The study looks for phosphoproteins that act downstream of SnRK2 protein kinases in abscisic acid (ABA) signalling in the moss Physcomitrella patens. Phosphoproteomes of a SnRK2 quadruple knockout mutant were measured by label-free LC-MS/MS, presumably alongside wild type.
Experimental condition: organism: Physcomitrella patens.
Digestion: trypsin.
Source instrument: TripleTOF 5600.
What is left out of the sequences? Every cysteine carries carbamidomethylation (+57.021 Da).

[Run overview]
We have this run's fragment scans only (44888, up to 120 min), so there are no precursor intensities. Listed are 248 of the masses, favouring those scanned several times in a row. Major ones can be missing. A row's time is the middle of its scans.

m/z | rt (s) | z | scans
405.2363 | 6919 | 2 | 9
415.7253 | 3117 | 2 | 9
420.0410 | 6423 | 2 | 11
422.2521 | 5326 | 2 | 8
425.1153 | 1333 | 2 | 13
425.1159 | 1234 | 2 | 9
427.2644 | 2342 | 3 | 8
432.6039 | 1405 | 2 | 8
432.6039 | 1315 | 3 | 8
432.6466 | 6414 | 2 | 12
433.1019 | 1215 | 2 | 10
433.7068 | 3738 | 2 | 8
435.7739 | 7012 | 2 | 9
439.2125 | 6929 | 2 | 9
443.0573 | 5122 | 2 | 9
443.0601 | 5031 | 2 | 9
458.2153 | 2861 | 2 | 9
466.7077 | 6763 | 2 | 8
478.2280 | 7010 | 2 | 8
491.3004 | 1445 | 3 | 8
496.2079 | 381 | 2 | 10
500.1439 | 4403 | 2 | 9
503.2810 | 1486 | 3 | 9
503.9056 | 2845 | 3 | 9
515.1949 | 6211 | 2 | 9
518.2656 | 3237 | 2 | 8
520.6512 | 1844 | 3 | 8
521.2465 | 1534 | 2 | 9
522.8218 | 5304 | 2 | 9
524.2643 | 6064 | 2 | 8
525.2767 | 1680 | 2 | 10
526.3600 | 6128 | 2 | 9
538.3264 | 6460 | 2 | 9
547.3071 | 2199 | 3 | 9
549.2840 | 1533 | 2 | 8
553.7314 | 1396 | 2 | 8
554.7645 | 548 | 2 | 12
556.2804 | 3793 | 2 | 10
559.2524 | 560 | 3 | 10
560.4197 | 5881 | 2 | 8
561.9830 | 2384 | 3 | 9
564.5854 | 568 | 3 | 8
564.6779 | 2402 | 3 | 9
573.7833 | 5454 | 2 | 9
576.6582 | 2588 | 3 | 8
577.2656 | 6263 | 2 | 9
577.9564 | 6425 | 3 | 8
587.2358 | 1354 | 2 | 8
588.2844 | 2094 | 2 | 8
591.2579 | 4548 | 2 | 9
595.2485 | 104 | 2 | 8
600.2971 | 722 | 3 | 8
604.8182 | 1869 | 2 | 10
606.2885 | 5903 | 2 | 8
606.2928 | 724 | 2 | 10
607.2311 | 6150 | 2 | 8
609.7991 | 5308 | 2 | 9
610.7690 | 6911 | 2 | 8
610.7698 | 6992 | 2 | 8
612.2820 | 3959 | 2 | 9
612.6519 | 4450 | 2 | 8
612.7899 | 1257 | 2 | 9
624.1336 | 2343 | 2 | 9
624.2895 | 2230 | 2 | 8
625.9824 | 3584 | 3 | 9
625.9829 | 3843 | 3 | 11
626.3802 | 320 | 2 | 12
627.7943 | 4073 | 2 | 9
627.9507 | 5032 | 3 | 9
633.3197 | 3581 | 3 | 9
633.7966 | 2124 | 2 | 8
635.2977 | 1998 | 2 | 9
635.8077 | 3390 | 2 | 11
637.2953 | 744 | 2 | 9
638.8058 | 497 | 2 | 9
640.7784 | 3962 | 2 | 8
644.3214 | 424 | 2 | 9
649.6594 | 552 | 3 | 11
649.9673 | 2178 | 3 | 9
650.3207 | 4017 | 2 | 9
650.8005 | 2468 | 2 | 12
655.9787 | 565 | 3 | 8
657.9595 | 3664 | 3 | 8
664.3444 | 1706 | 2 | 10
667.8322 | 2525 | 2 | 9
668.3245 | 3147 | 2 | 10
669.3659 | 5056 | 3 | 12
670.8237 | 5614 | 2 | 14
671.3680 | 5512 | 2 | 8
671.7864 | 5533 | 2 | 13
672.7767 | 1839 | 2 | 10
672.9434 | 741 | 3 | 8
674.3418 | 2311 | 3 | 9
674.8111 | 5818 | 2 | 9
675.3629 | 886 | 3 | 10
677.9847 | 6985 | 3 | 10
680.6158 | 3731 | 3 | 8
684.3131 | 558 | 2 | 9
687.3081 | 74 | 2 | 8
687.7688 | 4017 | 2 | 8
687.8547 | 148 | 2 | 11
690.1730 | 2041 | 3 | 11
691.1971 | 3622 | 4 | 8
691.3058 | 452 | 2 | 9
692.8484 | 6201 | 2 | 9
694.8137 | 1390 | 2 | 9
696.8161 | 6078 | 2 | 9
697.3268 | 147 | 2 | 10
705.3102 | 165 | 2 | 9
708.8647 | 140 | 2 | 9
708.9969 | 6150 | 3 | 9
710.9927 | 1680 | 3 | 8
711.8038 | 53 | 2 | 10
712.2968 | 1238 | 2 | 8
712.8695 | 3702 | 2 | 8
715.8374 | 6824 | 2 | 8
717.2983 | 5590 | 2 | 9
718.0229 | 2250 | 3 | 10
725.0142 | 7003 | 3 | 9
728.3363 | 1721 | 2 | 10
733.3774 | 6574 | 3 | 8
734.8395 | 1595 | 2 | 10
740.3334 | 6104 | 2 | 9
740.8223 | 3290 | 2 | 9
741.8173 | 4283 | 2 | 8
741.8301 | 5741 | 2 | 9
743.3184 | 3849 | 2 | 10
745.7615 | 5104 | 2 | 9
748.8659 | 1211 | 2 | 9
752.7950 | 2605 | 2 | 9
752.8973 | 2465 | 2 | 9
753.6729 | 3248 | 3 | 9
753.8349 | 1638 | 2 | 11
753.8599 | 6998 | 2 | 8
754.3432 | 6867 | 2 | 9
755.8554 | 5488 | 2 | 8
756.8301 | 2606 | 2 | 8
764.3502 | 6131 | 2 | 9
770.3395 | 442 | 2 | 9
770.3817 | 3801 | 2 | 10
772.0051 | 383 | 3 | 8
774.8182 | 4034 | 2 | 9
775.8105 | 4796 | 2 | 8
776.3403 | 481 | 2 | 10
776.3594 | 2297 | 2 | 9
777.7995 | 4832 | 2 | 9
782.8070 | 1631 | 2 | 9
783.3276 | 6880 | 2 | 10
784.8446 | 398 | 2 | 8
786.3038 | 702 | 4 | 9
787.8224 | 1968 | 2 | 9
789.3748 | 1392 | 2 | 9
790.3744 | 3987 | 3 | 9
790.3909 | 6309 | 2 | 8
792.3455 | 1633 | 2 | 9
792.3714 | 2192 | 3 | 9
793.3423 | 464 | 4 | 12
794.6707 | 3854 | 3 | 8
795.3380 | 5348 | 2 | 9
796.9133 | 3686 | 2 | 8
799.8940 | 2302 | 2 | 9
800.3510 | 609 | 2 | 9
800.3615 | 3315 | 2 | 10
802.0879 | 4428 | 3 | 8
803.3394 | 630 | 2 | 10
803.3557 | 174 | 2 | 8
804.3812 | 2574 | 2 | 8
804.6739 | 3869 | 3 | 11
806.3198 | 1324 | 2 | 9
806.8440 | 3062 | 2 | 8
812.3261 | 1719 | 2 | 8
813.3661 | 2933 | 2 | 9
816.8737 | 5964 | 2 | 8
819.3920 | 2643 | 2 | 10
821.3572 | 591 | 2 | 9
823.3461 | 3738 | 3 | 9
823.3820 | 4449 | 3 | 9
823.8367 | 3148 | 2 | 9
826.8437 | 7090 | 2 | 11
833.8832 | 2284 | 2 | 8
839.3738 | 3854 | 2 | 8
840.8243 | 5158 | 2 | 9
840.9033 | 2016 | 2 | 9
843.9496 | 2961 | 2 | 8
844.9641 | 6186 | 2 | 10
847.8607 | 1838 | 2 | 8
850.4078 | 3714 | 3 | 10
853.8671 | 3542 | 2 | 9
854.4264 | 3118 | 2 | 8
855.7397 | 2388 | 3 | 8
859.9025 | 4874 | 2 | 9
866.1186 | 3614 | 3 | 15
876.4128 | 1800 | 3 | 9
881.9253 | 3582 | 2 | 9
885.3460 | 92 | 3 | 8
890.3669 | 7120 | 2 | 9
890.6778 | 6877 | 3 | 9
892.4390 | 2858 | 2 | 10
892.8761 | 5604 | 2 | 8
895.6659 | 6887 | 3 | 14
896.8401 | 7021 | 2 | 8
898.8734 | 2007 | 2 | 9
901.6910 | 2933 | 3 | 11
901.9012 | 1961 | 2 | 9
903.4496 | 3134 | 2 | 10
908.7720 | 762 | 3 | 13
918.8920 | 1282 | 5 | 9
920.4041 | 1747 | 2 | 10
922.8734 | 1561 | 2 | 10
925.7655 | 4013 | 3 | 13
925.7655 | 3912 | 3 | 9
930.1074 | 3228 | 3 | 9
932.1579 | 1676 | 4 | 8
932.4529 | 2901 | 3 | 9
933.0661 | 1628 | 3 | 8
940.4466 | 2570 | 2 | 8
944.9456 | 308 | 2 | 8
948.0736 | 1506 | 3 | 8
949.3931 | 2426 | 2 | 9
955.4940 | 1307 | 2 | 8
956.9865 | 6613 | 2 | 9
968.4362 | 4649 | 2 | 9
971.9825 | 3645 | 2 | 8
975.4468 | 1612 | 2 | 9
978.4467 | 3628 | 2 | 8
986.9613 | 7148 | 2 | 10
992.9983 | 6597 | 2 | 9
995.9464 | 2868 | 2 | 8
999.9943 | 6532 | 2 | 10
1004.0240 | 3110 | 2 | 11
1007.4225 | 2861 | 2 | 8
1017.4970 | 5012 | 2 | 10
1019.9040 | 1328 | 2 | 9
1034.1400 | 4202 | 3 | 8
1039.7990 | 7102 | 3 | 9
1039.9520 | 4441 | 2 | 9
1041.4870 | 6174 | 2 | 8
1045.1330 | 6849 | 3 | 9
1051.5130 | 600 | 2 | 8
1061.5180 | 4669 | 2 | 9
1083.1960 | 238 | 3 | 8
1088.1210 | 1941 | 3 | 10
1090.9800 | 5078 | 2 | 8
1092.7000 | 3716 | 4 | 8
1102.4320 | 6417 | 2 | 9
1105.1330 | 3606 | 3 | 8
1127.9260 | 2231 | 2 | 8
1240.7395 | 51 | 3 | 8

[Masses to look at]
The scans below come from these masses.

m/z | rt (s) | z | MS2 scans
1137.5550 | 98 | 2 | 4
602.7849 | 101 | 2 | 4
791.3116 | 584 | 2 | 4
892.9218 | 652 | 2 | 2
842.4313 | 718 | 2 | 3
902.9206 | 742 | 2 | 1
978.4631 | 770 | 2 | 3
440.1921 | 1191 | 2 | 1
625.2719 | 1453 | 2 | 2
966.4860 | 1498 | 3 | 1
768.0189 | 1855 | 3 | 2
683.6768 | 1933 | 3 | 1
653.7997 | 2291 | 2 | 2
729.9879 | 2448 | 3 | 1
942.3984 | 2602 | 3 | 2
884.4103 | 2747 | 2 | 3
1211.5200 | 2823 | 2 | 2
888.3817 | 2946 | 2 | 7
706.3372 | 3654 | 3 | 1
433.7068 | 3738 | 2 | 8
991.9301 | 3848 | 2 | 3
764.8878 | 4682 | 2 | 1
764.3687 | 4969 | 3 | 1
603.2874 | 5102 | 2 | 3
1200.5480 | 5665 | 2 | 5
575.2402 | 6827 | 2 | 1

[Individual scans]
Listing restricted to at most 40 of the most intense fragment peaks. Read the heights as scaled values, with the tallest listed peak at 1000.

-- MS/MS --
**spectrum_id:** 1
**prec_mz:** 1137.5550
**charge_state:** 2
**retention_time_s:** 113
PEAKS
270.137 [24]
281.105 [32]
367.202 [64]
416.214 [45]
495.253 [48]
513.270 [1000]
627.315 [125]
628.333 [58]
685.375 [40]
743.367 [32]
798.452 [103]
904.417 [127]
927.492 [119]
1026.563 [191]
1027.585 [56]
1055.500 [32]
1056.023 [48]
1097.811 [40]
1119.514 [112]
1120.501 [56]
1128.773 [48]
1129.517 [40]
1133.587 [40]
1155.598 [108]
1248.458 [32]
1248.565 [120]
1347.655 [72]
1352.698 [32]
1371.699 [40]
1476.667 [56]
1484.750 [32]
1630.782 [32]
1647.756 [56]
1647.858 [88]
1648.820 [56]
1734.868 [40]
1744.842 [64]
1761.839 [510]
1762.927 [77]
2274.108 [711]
Proposed peptide: ALVSQWLEVESQNYNPPTAQ (confident, 99%)
Marked peaks:
367.202: int PPTA
416.214: y4
495.253: y5-H2O
513.270: y5
627.315: y6
685.375: b6
798.452: b7
904.417: y8
927.492: b8
1026.563: b9
1119.514: y10
1155.598: b10
1248.565: y11
1352.698: b12-H2O
1476.667: y13
1484.750: b13
1630.782: b14-NH3
1744.842: b15-NH3
1761.839: b15
2274.108: parent

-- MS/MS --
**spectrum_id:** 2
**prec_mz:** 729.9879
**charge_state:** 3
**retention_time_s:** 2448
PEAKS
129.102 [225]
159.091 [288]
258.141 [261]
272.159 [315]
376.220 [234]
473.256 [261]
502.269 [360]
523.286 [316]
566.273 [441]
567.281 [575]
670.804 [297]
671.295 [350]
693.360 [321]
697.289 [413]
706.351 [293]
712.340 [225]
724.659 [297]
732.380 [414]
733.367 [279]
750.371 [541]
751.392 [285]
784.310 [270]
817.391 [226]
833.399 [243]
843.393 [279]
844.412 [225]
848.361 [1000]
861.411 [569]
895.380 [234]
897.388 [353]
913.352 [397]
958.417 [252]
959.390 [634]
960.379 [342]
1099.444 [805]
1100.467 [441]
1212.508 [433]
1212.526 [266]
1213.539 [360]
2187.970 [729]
Proposed peptide: TNSDAHASEWLQGTS[+79.9663]FTQK (likely, 75%); or TNSDAHASEWLQGT[+79.9663]SFTQK (unlikely, 15%)
Marked peaks under the best match:
129.102: y1-H2O
159.091: imm W
258.141: y2-NH3
376.220: y3
523.286: y4
670.804: b12^2+
693.360: y6-H3PO4
697.289: b7
750.371: y7-H3PO4
784.310: b8
848.361: y7
913.352: b9
958.417: y8-H2O
959.390: y8-NH3
1099.444: b10
1212.526: b11
1213.539: b11 isotope

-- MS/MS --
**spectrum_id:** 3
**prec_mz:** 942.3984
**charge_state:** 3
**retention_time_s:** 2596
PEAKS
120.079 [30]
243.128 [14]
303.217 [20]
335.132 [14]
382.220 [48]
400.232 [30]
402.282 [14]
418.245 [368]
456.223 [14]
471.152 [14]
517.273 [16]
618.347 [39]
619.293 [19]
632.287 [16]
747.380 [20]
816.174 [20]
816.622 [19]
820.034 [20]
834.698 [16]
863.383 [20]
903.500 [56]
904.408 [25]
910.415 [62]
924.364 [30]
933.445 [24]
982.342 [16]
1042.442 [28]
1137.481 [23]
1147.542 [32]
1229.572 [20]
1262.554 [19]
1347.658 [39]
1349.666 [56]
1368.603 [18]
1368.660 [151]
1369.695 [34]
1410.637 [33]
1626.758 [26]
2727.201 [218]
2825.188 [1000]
Proposed peptide: S[+79.9663]AEGKDQADSAFEFDDEGVESEVRK (probable, 85%)
Marked peaks:
120.079: imm F
303.217: y2
402.282: y3
618.347: y5
820.034: y22^3+
903.500: y8
982.342: b9
1042.442: b11-H3PO4
1147.542: y10
1229.572: y22^2+
2825.188: parent

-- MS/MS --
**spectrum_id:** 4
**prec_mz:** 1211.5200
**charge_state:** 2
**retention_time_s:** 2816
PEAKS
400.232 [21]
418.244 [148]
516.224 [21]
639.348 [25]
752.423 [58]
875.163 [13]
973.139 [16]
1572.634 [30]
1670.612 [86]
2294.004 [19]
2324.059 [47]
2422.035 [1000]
Proposed peptide: APITQQLPGESDEEYAEYSS[+79.9663]K (unlikely, 20%); or APITQQLPGESDEEYAEYS[+79.9663]SK (unlikely, 20%); or APITQQLPGES[+79.9663]DEEYAEYSSK (unlikely, 15%)
Marked peaks under the best match:
639.348: b6
752.423: b7
1572.634: y14-H3PO4
1670.612: y14
2422.035: parent

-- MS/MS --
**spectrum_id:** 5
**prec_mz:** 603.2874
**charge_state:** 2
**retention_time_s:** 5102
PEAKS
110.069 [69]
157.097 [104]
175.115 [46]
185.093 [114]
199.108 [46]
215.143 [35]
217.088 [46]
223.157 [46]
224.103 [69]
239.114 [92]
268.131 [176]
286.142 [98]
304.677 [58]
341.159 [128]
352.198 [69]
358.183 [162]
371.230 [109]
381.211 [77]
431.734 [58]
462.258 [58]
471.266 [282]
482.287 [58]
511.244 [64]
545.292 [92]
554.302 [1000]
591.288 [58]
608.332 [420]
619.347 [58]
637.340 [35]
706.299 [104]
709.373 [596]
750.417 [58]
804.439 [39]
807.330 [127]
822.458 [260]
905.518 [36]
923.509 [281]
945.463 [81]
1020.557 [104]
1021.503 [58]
Proposed peptide: SPTLTHLNS[+79.9663]R (confident, 99%)
Marked peaks:
110.069: imm H
157.097: a2
175.115: y1
185.093: b2
199.108: int PT
239.114: int TH
268.131: b3-H2O
286.142: b3
352.198: int LTH
358.183: y3-H3PO4
381.211: b4-H2O
462.258: y8-H3PO4^2+
471.266: y4-H3PO4
511.244: y8^2+
554.302: parent-H3PO4^2+
608.332: y5-H3PO4
637.340: b6
706.299: y5
709.373: y6-H3PO4
750.417: b7
822.458: y7-H3PO4
923.509: y8-H3PO4
1020.557: y9-H3PO4

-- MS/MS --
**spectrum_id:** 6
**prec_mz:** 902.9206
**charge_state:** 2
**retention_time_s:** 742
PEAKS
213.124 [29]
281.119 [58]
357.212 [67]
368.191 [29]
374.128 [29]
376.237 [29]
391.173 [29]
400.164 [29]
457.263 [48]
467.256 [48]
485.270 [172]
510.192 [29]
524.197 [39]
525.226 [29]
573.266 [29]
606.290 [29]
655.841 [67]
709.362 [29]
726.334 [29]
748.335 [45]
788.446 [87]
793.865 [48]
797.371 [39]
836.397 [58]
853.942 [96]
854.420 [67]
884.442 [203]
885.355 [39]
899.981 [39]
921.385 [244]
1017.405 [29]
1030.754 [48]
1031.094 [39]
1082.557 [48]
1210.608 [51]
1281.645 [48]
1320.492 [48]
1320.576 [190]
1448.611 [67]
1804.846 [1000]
Proposed peptide: VTGVGAPSSQPTQADQFD (probable, 90%)
Marked peaks:
357.212: b4
467.256: b6-H2O
485.270: b6
524.197: y4
884.442: b10
921.385: y8
1082.557: b12
1210.608: b13
1281.645: b14
1320.576: y12
1448.611: y14

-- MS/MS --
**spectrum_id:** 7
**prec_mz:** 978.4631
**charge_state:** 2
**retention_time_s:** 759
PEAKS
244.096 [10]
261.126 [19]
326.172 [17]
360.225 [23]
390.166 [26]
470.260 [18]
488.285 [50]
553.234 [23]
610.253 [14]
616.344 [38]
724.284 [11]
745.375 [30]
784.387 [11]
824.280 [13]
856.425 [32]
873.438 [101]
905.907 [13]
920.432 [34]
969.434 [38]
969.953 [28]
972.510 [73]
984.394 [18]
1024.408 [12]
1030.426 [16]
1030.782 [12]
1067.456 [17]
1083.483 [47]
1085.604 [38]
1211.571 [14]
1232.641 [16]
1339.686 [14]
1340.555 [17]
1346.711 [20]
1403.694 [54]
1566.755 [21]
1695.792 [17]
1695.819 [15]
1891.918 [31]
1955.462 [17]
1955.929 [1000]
Proposed peptide: LM[+15.9949]EYGNM[+15.9949]LVQEQQNVK (confident, 99%)
Marked peaks:
261.126: b2
326.172: b3-CH4SO
360.225: y3
390.166: b3
470.260: int LVQE
488.285: y4
553.234: b4
610.253: b5
616.344: y5
724.284: b6
745.375: y6
856.425: y7-NH3
873.438: y7
969.953: parent-NH3^2+
972.510: y8
1083.483: b9
1085.604: y9
1232.641: y10
1339.686: y12-CH4SO
1403.694: y12
1566.755: y13
1695.792: y14

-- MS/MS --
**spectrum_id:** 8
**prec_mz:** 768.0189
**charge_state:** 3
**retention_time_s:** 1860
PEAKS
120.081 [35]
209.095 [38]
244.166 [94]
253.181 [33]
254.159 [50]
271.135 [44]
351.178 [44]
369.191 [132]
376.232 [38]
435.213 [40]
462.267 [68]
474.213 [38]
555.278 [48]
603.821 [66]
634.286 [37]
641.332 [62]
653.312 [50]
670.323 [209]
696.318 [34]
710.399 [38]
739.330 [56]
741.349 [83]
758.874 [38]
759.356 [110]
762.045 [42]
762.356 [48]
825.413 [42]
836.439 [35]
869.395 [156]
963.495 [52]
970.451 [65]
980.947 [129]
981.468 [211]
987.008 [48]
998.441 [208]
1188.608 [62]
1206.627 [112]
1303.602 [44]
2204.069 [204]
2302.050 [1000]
Proposed peptide: RPDWWQEPQGVDRPSGS[+79.9663]PK (likely, 80%); or RPDWWQEPQGVDRPS[+79.9663]GSPK (unlikely, 15%)
Marked peaks under the best match:
244.166: y2
254.159: b2
351.178: b3-H2O
369.191: b3
435.213: b6^2+
555.278: b4
603.821: y12-H3PO4^2+
710.399: y7-H3PO4
739.330: b12-NH3^2+
741.349: b5
762.356: parent-NH3^3+
825.413: y8-H3PO4
869.395: b6
970.451: a7
980.947: b17-H3PO4^2+
998.441: b7
1206.627: y12-H3PO4
2302.050: parent

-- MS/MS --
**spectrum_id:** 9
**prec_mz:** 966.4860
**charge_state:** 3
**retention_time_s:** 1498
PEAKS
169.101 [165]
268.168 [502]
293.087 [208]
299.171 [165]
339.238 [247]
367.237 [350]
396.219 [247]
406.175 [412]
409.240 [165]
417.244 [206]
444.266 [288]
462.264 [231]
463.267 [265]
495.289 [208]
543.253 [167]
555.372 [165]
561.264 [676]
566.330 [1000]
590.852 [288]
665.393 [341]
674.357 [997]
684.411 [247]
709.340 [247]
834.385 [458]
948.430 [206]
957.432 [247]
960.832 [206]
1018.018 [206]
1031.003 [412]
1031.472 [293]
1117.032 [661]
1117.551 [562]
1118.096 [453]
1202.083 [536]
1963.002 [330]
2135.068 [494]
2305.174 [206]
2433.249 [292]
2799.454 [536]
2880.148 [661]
Proposed peptide: VPAVQAVTAPTAEDEAS[+79.9663]PRKDEAPVIR (probable, 85%)
Marked peaks:
268.168: b3
299.171: int AVQ
367.237: b4
495.289: b5
555.372: y5
566.330: b6
590.852: y10^2+
665.393: b7
674.357: y11^2+
684.411: y6
960.832: parent-NH3^3+
1031.003: y18^2+
1117.032: y20^2+
1202.083: y22^2+
1963.002: y18-H3PO4
2135.068: y20-H3PO4
2305.174: y22-H3PO4
2433.249: y23-H3PO4

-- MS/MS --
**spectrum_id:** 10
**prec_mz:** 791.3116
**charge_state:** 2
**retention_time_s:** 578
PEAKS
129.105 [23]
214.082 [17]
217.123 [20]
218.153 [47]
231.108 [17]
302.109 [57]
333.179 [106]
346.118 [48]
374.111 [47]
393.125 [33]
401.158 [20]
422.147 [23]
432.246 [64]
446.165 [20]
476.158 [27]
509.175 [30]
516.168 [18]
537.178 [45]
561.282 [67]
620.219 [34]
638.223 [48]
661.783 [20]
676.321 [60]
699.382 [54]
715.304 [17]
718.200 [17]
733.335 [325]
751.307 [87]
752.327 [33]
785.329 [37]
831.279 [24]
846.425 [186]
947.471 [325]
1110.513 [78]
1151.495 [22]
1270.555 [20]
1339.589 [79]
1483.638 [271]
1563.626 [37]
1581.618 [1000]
Proposed peptide: SGS[+79.9663]CYTLGDEVDAK (probable, 85%); or S[+79.9663]GSCYTLGDEVDAK (unlikely, 15%)
Marked peaks under the best match:
214.082: b3-H3PO4
218.153: y2
333.179: y3
374.111: b4-H3PO4
432.246: y4
537.178: b5-H3PO4
561.282: y5
638.223: b6-H3PO4
676.321: y6
718.200: b6-H2O
733.335: y7
751.307: b7-H3PO4
831.279: b7-H2O
846.425: y8
947.471: y9
1110.513: y10
1270.555: y11
1339.589: y12-H3PO4
1581.618: parent

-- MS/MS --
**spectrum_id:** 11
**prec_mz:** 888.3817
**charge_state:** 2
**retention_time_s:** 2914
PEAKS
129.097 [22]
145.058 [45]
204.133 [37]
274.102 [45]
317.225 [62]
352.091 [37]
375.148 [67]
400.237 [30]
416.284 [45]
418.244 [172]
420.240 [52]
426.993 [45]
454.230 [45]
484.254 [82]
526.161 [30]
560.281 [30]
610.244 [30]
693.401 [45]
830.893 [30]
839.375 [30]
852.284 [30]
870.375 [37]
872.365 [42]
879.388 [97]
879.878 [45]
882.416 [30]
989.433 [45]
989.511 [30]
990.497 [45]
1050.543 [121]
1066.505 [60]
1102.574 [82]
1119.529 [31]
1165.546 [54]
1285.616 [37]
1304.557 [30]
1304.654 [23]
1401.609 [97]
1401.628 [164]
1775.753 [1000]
Proposed peptide: SGETPSS[+79.9663]PCTFEVLGK (probable, 90%); or SGETPSSPCT[+79.9663]FEVLGK (unlikely, 10%)
Marked peaks under the best match:
145.058: b2
204.133: y2
274.102: b3
352.091: int PSS[+79.9663]
375.148: b4
416.284: y4
560.281: y10-H3PO4^2+
1119.529: y10-H3PO4
1304.557: y11
1401.609: y12
1775.753: parent

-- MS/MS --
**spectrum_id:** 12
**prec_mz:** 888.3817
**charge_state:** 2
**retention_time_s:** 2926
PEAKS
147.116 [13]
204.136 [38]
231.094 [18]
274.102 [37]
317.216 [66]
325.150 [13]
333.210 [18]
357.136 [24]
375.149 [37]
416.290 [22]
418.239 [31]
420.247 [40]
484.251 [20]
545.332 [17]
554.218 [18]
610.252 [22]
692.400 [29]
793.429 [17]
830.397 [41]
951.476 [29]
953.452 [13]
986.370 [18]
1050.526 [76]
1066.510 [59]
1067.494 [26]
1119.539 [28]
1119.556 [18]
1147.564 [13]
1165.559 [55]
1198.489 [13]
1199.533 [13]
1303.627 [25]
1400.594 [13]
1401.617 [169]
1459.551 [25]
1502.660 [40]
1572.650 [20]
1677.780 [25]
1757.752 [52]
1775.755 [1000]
Same precursor as scan 11 and at about the same time. Shared peaks include that scan's b3, b4, y2, y4 and y12.
Proposed peptide: SGETPSS[+79.9663]PCTFEVLGK (probable, 95%)
Marked peaks:
204.136: y2
274.102: b3
317.216: y3
357.136: b4-H2O
375.149: b4
416.290: y4
545.332: y5
692.400: y6
986.370: b10-H3PO4
1050.526: y9
1119.556: y10-H3PO4
1199.533: y10-H2O
1303.627: y12-H3PO4
1401.617: y12
1459.551: b13
1502.660: y13
1572.650: b14
1775.755: parent

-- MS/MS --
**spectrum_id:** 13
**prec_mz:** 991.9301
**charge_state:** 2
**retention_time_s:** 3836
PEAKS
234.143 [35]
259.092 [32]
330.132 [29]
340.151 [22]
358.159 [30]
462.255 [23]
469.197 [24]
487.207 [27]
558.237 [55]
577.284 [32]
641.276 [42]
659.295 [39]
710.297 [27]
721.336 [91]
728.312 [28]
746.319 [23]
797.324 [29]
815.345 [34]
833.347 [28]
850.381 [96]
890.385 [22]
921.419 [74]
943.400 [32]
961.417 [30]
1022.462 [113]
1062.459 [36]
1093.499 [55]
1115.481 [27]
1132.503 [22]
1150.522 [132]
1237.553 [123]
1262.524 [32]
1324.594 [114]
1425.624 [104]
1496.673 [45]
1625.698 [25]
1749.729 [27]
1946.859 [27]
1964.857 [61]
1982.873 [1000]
Proposed peptide: EVEEATSSGATAEGSDEVSK (probable, 90%)
Marked peaks:
234.143: y2
259.092: int EE
330.132: int EEA
340.151: b3-H2O
358.159: b3
462.255: y4
469.197: b4-H2O
487.207: b4
558.237: b5
577.284: y5
641.276: b6-H2O
659.295: b6
721.336: y7
728.312: b7-H2O
746.319: b7
815.345: b8-H2O
833.347: b8
850.381: y8
890.385: b9
921.419: y9
943.400: b10-H2O
961.417: b10
1022.462: y10
1062.459: b11
1093.499: y11
1115.481: b12-H2O
1132.503: y12-H2O
1150.522: y12
1237.553: y13
1262.524: b13
1324.594: y14
1425.624: y15
1496.673: y16
1625.698: y17
1749.729: b18
1982.873: parent

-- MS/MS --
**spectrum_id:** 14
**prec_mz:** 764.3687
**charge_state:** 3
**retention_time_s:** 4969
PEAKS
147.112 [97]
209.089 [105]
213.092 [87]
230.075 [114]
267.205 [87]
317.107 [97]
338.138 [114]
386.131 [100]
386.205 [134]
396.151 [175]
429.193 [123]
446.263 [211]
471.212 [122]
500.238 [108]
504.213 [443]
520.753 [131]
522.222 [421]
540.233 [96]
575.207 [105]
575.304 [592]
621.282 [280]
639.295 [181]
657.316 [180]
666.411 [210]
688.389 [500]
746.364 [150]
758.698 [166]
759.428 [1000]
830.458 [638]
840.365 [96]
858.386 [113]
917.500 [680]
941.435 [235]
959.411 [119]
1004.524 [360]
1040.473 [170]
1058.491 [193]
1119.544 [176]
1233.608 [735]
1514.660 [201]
Proposed peptide: EPETTVNSTVNDSSAAIEDALK (confident, 99%)
Marked peaks:
147.112: y1
209.089: b2-H2O
338.138: b3-H2O
446.263: y4
540.233: b5-H2O
575.304: y5
639.295: b6-H2O
657.316: b6
688.389: y6
758.698: parent-NH3^3+
759.428: y7
830.458: y8
840.365: b8-H2O
858.386: b8
917.500: y9
941.435: b9-H2O
1004.524: y10
1040.473: b10-H2O
1058.491: b10
1119.544: y11
1233.608: y12
1514.660: b15-H2O

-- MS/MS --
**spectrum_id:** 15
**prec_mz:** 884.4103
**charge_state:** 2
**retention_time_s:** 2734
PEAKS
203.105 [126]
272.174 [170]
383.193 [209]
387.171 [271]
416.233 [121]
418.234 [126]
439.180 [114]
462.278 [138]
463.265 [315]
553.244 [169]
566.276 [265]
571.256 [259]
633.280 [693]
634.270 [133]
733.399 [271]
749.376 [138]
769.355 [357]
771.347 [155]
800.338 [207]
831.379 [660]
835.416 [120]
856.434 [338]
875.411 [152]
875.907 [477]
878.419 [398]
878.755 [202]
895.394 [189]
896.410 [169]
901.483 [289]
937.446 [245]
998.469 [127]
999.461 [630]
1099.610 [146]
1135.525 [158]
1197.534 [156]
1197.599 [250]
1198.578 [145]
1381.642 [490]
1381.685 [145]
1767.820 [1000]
Proposed peptide: [-17.0265]-QFQPSPTPAPTPPS[+79.9663]PR (probable, 90%)
Marked peaks:
272.174: y2
383.193: int PSPT
387.171: b3
439.180: y3
553.244: b5-H2O
571.256: b5
633.280: y5
733.399: y7-H3PO4
769.355: b7
831.379: y7
835.416: parent-H3PO4^2+
875.411: parent-H2O^2+
875.907: parent-NH3^2+
901.483: y9-H3PO4
937.446: b9
999.461: y9
1099.610: y11-H3PO4
1135.525: b11
1381.642: y13
1767.820: parent

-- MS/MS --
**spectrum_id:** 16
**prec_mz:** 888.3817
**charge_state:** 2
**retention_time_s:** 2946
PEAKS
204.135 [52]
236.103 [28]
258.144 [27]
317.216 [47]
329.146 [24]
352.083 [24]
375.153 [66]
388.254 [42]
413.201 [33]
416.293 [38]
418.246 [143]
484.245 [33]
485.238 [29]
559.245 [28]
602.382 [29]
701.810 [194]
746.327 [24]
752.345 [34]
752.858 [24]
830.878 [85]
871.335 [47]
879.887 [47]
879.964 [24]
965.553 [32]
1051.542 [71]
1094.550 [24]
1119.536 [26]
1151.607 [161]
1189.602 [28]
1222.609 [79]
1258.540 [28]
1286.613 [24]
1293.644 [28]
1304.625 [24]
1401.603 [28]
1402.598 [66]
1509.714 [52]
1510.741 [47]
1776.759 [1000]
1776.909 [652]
Same precursor as scan 11. Shared peaks include scan 11's b4, y2, y4 and y12.
Proposed peptide: SGETPSS[+79.9663]PCTFEVLGK (likely, 80%); or SGETPSSPCT[+79.9663]FEVLGK (unlikely, 10%)
Marked peaks under the best match:
204.135: y2
317.216: y3
375.153: b4
416.293: y4
559.245: b6
1119.536: y10-H3PO4
1401.603: y12

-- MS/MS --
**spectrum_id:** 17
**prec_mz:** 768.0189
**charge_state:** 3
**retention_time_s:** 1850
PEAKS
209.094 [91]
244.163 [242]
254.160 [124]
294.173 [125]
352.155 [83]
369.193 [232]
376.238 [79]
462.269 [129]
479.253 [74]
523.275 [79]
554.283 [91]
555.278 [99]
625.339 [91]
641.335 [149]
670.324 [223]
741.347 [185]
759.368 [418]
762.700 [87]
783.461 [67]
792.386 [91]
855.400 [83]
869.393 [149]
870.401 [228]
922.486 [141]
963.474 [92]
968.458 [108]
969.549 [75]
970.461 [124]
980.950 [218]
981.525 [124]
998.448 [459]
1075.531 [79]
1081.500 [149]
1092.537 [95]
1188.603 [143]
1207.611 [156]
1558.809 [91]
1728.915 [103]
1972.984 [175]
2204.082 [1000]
Proposed peptide: RPDWWQEPQGVDRPSGS[+79.9663]PK (probable, 85%); or RPDWWQEPQGVDRPS[+79.9663]GSPK (unlikely, 10%)
Marked peaks under the best match:
244.163: y2
254.160: b2
352.155: b3-NH3
369.193: b3
554.283: y6-H3PO4
555.278: b4
741.347: b5
869.393: b6
980.950: b17-H3PO4^2+
981.525: y10-H3PO4
998.448: b7

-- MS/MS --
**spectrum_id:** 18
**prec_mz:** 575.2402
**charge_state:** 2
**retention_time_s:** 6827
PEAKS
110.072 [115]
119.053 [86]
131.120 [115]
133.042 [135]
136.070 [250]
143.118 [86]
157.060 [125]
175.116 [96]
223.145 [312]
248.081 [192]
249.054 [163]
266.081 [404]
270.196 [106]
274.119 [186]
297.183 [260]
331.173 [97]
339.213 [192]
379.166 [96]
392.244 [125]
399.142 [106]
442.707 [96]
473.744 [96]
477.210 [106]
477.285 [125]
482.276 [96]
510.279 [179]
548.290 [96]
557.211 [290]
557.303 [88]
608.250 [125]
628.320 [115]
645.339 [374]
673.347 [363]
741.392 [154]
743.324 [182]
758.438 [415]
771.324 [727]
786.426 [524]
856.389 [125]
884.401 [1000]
Proposed peptide: RLS[+79.9663]NGYLCS (confident, 99%)
Marked peaks:
133.042: imm C(cam)
266.081: y2
270.196: b2
339.213: b3-H3PO4
379.166: y3
442.707: b7^2+
510.279: b5-H3PO4
608.250: b5
673.347: b6-H3PO4
743.324: a6
771.324: b6
786.426: b7-H3PO4
884.401: b7

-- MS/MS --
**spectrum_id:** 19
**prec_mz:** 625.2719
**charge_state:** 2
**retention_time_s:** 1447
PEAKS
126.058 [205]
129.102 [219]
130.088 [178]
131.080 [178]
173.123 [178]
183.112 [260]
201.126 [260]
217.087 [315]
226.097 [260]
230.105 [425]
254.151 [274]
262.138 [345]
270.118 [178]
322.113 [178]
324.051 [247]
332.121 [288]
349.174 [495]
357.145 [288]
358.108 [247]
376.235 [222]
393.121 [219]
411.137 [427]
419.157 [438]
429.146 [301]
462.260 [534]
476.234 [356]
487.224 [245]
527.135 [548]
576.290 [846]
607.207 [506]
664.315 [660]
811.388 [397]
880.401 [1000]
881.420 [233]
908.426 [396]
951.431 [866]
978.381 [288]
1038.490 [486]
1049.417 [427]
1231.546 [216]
Proposed peptide: LSAS[+79.9663]FSDISDK (confident, 98%)
Marked peaks:
129.102: y1-H2O
130.088: y1-NH3
183.112: b2-H2O
201.126: b2
254.151: b3-H2O
262.138: y2
349.174: y3
462.260: y4
576.290: parent-H3PO4^2+
664.315: y6
811.388: y7
880.401: y8-H3PO4
951.431: y9-H3PO4
978.381: y8
1038.490: y10-H3PO4
1049.417: y9

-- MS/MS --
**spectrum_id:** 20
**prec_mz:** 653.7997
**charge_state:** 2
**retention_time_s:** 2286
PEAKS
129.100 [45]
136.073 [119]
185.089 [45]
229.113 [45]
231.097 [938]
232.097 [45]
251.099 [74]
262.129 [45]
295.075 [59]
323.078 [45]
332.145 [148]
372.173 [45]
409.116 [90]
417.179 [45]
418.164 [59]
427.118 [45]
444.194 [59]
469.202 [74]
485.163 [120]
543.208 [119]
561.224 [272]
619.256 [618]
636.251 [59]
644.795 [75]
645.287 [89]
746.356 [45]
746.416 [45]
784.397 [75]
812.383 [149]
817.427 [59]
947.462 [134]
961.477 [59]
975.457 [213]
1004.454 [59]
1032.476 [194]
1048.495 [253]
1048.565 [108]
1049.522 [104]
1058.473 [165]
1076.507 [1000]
Proposed peptide: DYRLTYYTPD (possible, 55%)
Marked peaks:
136.073: imm Y
231.097: y2
332.145: y3
644.795: parent-H2O^2+
645.287: parent-NH3^2+
947.462: a7
975.457: b7
1076.507: b8

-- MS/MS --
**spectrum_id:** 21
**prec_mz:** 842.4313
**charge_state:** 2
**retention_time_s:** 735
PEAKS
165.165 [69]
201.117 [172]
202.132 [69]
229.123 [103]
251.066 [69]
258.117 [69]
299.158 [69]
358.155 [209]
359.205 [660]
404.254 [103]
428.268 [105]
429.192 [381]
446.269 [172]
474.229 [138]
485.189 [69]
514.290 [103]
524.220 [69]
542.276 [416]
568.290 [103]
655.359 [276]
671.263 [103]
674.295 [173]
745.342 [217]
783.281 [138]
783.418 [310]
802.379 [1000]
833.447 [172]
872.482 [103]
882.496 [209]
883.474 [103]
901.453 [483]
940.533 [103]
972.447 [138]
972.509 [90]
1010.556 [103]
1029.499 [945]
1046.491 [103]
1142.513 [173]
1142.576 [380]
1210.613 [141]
Proposed peptide: DIEAILGAVGAEADPSR (confident, 99%)
Marked peaks:
358.155: b3
359.205: y3
429.192: b4
474.229: y4
542.276: b5
655.359: b6
745.342: y7
783.418: b8
802.379: y8
882.496: b9
901.453: y9
1010.556: b11
1029.499: y11
1142.576: y12
1210.613: b13

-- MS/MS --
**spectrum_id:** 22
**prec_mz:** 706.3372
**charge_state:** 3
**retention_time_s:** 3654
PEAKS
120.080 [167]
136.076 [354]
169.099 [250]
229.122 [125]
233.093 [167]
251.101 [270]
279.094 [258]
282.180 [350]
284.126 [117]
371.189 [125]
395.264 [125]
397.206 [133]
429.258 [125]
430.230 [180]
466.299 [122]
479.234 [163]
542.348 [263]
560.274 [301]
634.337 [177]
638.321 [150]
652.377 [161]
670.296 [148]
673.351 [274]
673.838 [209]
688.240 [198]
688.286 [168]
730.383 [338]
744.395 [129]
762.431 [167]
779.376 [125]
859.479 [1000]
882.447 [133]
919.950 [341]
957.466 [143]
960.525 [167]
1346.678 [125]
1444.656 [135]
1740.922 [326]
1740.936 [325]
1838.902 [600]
Proposed peptide: YDPALLAADETPGYLGS[+79.9663]RK (confident, 99%)
Marked peaks:
136.076: imm Y
169.099: int PA
251.101: a2
279.094: b2
282.180: int PAL
284.126: int DPA
395.264: int PALL
429.258: y4-H3PO4
479.234: y8^2+
542.348: y5-H3PO4
560.274: b5
638.321: y12-H3PO4^2+
673.351: b6
673.838: y13-H3PO4^2+
730.383: y14-H3PO4^2+
744.395: b7
762.431: y7-H3PO4
779.376: y14^2+
859.479: y8-H3PO4
919.950: y17^2+
957.466: y8
960.525: y9-H3PO4
1346.678: y13-H3PO4
1444.656: y13
1740.922: y17-H3PO4
1838.902: y17

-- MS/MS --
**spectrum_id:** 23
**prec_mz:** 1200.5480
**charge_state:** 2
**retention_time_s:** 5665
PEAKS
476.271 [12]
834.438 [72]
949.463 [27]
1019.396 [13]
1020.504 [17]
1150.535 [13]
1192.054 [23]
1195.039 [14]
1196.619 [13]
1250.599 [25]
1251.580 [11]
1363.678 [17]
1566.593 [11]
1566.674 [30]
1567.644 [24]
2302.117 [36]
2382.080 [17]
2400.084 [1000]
Proposed peptide: TPGTES[+79.9663]PTSVITEADPNFSIEK (possible, 45%); or T[+79.9663]PGTESPTSVITEADPNFSIEK (unlikely, 20%); or TPGTESPTS[+79.9663]VITEADPNFSIEK (unlikely, 10%); or TPGTESPT[+79.9663]SVITEADPNFSIEK (unlikely, 5%)
Marked peaks under the best match:
476.271: y4
834.438: y7
949.463: y8
1019.396: b10-H2O
1020.504: y9
1192.054: parent-NH3^2+
1250.599: y11
1363.678: y12
1566.674: b15
2400.084: parent

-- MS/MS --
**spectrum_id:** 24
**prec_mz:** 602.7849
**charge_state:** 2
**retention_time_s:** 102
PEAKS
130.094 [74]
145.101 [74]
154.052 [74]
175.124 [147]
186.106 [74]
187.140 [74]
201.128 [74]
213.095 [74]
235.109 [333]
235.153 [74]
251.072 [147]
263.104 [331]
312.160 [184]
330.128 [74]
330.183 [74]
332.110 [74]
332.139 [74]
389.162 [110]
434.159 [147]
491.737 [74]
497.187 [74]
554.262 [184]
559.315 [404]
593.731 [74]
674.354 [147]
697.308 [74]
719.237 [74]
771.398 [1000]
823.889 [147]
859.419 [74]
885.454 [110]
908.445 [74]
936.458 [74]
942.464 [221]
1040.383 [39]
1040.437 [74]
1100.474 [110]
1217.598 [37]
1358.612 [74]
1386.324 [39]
Proposed peptide: DFGNPDVVADR (confident, 99%)
Marked peaks:
235.109: a2
263.104: b2
434.159: b4
559.315: y5
674.354: y6
771.398: y7
885.454: y8
942.464: y9

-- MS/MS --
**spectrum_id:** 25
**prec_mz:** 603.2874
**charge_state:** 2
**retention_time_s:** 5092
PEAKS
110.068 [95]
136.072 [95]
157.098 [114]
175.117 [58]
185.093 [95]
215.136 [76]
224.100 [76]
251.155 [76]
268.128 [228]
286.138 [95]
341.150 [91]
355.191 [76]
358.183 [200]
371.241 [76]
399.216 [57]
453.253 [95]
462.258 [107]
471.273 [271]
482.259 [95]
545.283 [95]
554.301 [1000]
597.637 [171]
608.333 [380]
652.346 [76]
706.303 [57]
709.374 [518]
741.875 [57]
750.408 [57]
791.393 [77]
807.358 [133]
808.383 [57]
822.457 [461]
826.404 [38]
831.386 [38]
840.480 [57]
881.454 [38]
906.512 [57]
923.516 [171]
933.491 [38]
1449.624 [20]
The same precursor as scan 5 and at about the same time. The peaks in common include scan 5's b2, b3, b7, y1 and y5.
Proposed peptide: SPTLTHLNS[+79.9663]R (confident, 99%)
Marked peaks:
110.068: imm H
157.098: a2
175.117: y1
185.093: b2
215.136: int TL
268.128: b3-H2O
286.138: b3
355.191: y6-H3PO4^2+
358.183: y3-H3PO4
399.216: b4
462.258: y8-H3PO4^2+
471.273: y4-H3PO4
482.259: b5-H2O
554.301: parent-H3PO4^2+
608.333: y5-H3PO4
706.303: y5
709.374: y6-H3PO4
750.408: b7
807.358: y6
822.457: y7-H3PO4
923.516: y8-H3PO4
933.491: b9-H3PO4

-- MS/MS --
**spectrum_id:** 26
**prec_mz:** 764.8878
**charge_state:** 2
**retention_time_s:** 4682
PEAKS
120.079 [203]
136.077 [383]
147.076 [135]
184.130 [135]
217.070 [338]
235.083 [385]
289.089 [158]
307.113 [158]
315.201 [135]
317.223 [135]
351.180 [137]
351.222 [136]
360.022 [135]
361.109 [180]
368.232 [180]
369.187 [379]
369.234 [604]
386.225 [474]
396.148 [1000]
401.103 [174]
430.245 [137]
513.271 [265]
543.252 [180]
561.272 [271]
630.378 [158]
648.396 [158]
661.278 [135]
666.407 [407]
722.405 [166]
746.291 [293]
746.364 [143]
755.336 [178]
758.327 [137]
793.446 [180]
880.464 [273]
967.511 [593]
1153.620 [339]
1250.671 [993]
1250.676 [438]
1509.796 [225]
Proposed peptide: GGYPSVSSALEYAVK selected as M+1 (confident, 99%)
Marked peaks:
136.077: imm Y
317.223: y3
543.252: b6-H2O
561.272: b6
722.405: y6
793.446: y7
880.464: y8
967.511: y9
1153.620: y11
1250.671: y12

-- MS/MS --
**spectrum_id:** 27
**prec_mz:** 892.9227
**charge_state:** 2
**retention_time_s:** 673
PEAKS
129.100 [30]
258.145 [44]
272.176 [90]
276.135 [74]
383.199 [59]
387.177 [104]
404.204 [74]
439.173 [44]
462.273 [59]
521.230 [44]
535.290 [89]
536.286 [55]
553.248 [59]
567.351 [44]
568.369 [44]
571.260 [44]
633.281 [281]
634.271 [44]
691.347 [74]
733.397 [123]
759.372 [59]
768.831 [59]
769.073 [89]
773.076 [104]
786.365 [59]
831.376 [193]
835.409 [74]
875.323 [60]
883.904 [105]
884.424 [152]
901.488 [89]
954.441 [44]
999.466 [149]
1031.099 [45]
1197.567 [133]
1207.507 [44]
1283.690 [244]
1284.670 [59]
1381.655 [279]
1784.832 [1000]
Against scan 15, the neutral mass is about 17.02 Da heavier. Shared peaks include scan 15's y2, y3, y5, y7, y9 and y13.
Proposed peptide: QFQPSPTPAPTPPS[+79.9663]PR (confident, 99%)
Marked peaks:
272.176: y2
276.135: b2
439.173: y3
571.260: b5-NH3
633.281: y5
733.397: y7-H3PO4
831.376: y7
884.424: parent-NH3^2+
901.488: y9-H3PO4
999.466: y9
1197.567: y11
1283.690: y13-H3PO4
1381.655: y13
1784.832: parent

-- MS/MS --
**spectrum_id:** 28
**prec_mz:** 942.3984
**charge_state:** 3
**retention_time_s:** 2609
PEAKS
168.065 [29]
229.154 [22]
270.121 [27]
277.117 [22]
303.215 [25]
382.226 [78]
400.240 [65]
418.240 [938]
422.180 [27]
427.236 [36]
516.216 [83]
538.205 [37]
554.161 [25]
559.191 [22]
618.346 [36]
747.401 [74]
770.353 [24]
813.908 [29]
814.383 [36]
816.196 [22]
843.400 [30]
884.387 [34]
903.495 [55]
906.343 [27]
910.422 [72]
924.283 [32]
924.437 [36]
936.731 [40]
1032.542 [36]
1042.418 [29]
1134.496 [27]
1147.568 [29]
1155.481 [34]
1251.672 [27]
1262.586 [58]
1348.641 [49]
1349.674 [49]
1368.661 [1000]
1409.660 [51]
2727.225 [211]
Same precursor as scan 3 and at about the same time. Recurring here: that scan's y2, y5 and y8.
Proposed peptide: S[+79.9663]AEGKDQADSAFEFDDEGVESEVRK (likely, 75%); or SAEGKDQADS[+79.9663]AFEFDDEGVESEVRK (unlikely, 10%)
Marked peaks under the best match:
303.215: y2
618.346: y5
747.401: y6
843.400: y14^2+
884.387: b9-H3PO4
903.495: y8
936.731: parent-NH3^3+
1032.542: y9
1147.568: y10
1262.586: y11
1409.660: y12

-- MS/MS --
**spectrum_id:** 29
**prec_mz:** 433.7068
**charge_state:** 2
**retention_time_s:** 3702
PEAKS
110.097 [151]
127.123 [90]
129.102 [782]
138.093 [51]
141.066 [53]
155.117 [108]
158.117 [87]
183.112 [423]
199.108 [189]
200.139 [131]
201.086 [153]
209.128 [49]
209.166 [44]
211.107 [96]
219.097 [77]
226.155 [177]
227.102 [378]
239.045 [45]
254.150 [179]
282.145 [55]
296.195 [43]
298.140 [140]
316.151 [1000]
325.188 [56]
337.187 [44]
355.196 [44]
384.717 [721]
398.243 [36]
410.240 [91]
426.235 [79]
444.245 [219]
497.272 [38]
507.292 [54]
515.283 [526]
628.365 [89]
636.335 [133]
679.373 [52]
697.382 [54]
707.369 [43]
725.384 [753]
Proposed peptide: AS[+79.9663]LAKPEA (confident, 99%)
Marked peaks:
141.066: b2-H3PO4
199.108: int PE-CO
200.139: int AK
201.086: y2-H2O
219.097: y2
226.155: int KP
227.102: int PE
239.045: b2
254.150: b3-H3PO4
298.140: y3-H2O
316.151: y3
325.188: b4-H3PO4
337.187: int KPE-H2O
355.196: int KPE
384.717: parent-H3PO4^2+
426.235: y4-H2O
444.245: y4
497.272: y5-H2O
515.283: y5
628.365: y6
679.373: b7-H3PO4
697.382: y7-H3PO4

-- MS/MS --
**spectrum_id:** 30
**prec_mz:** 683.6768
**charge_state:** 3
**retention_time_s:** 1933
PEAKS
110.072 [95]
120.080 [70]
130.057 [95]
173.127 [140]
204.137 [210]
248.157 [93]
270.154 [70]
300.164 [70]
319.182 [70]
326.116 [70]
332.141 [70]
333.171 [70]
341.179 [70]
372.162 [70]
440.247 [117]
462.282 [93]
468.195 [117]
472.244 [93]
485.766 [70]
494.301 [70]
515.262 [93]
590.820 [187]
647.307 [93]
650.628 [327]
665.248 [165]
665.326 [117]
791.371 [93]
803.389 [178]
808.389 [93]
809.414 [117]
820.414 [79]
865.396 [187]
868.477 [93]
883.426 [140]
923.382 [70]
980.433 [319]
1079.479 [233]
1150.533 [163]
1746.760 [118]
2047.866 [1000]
Proposed peptide: TVASVVNEVAVDGSGNNTSTK (probable, 90%)
Marked peaks:
173.127: a2
248.157: y2
341.179: b4-H2O
440.247: b5-H2O
647.307: y6-NH3
808.389: y8
865.396: y9
980.433: y10
1079.479: y11
1150.533: y12

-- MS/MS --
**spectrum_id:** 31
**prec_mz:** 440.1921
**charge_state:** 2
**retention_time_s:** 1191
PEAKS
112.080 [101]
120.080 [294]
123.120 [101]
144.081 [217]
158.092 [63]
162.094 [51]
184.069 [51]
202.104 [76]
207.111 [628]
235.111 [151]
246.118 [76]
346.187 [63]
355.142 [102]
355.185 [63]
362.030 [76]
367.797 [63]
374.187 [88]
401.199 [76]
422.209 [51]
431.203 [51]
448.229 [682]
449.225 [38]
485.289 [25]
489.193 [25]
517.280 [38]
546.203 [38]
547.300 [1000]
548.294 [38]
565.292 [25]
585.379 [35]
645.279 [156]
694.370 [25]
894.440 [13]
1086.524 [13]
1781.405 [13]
Proposed peptide: YAVRGFS[+79.9663] (probable, 95%)
Marked peaks:
120.080: imm F
207.111: a2
235.111: b2
448.229: y4-H3PO4
546.203: y4
547.300: b5
645.279: y5
694.370: b6

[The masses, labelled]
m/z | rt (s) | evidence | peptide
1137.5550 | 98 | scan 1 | ALVSQWLEVESQNYNPPTAQ
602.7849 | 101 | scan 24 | DFGNPDVVADR
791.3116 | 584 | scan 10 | SGS[+79.9663]CYTLGDEVDAK (site uncertain)
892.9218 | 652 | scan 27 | QFQPSPTPAPTPPS[+79.9663]PR
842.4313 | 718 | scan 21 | DIEAILGAVGAEADPSR
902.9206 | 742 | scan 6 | VTGVGAPSSQPTQADQFD
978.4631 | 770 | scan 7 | LM[+15.9949]EYGNM[+15.9949]LVQEQQNVK
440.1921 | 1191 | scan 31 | YAVRGFS[+79.9663]
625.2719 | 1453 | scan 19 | LSAS[+79.9663]FSDISDK
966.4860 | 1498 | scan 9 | VPAVQAVTAPTAEDEAS[+79.9663]PRKDEAPVIR
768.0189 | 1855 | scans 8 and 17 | RPDWWQEPQGVDRPSGS[+79.9663]PK (site uncertain)
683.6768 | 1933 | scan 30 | TVASVVNEVAVDGSGNNTSTK
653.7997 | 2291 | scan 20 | DYRLTYYTPD (uncertain)
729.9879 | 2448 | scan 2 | TNSDAHASEWLQGTS[+79.9663]FTQK (site uncertain)
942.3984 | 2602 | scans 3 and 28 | S[+79.9663]AEGKDQADSAFEFDDEGVESEVRK
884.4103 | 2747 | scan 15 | [-17.0265]-QFQPSPTPAPTPPS[+79.9663]PR
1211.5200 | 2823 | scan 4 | APITQQLPGESDEEYAEYSS[+79.9663]K (only a guess)
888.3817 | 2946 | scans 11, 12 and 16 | SGETPSS[+79.9663]PCTFEVLGK
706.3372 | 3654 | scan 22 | YDPALLAADETPGYLGS[+79.9663]RK
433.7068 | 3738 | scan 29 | AS[+79.9663]LAKPEA
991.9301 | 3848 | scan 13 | EVEEATSSGATAEGSDEVSK
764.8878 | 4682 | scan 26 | GGYPSVSSALEYAVK selected as M+1
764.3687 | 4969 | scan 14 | EPETTVNSTVNDSSAAIEDALK
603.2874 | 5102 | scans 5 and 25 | SPTLTHLNS[+79.9663]R
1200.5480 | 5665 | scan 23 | TPGTES[+79.9663]PTSVITEADPNFSIEK (site uncertain)
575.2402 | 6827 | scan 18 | RLS[+79.9663]NGYLCS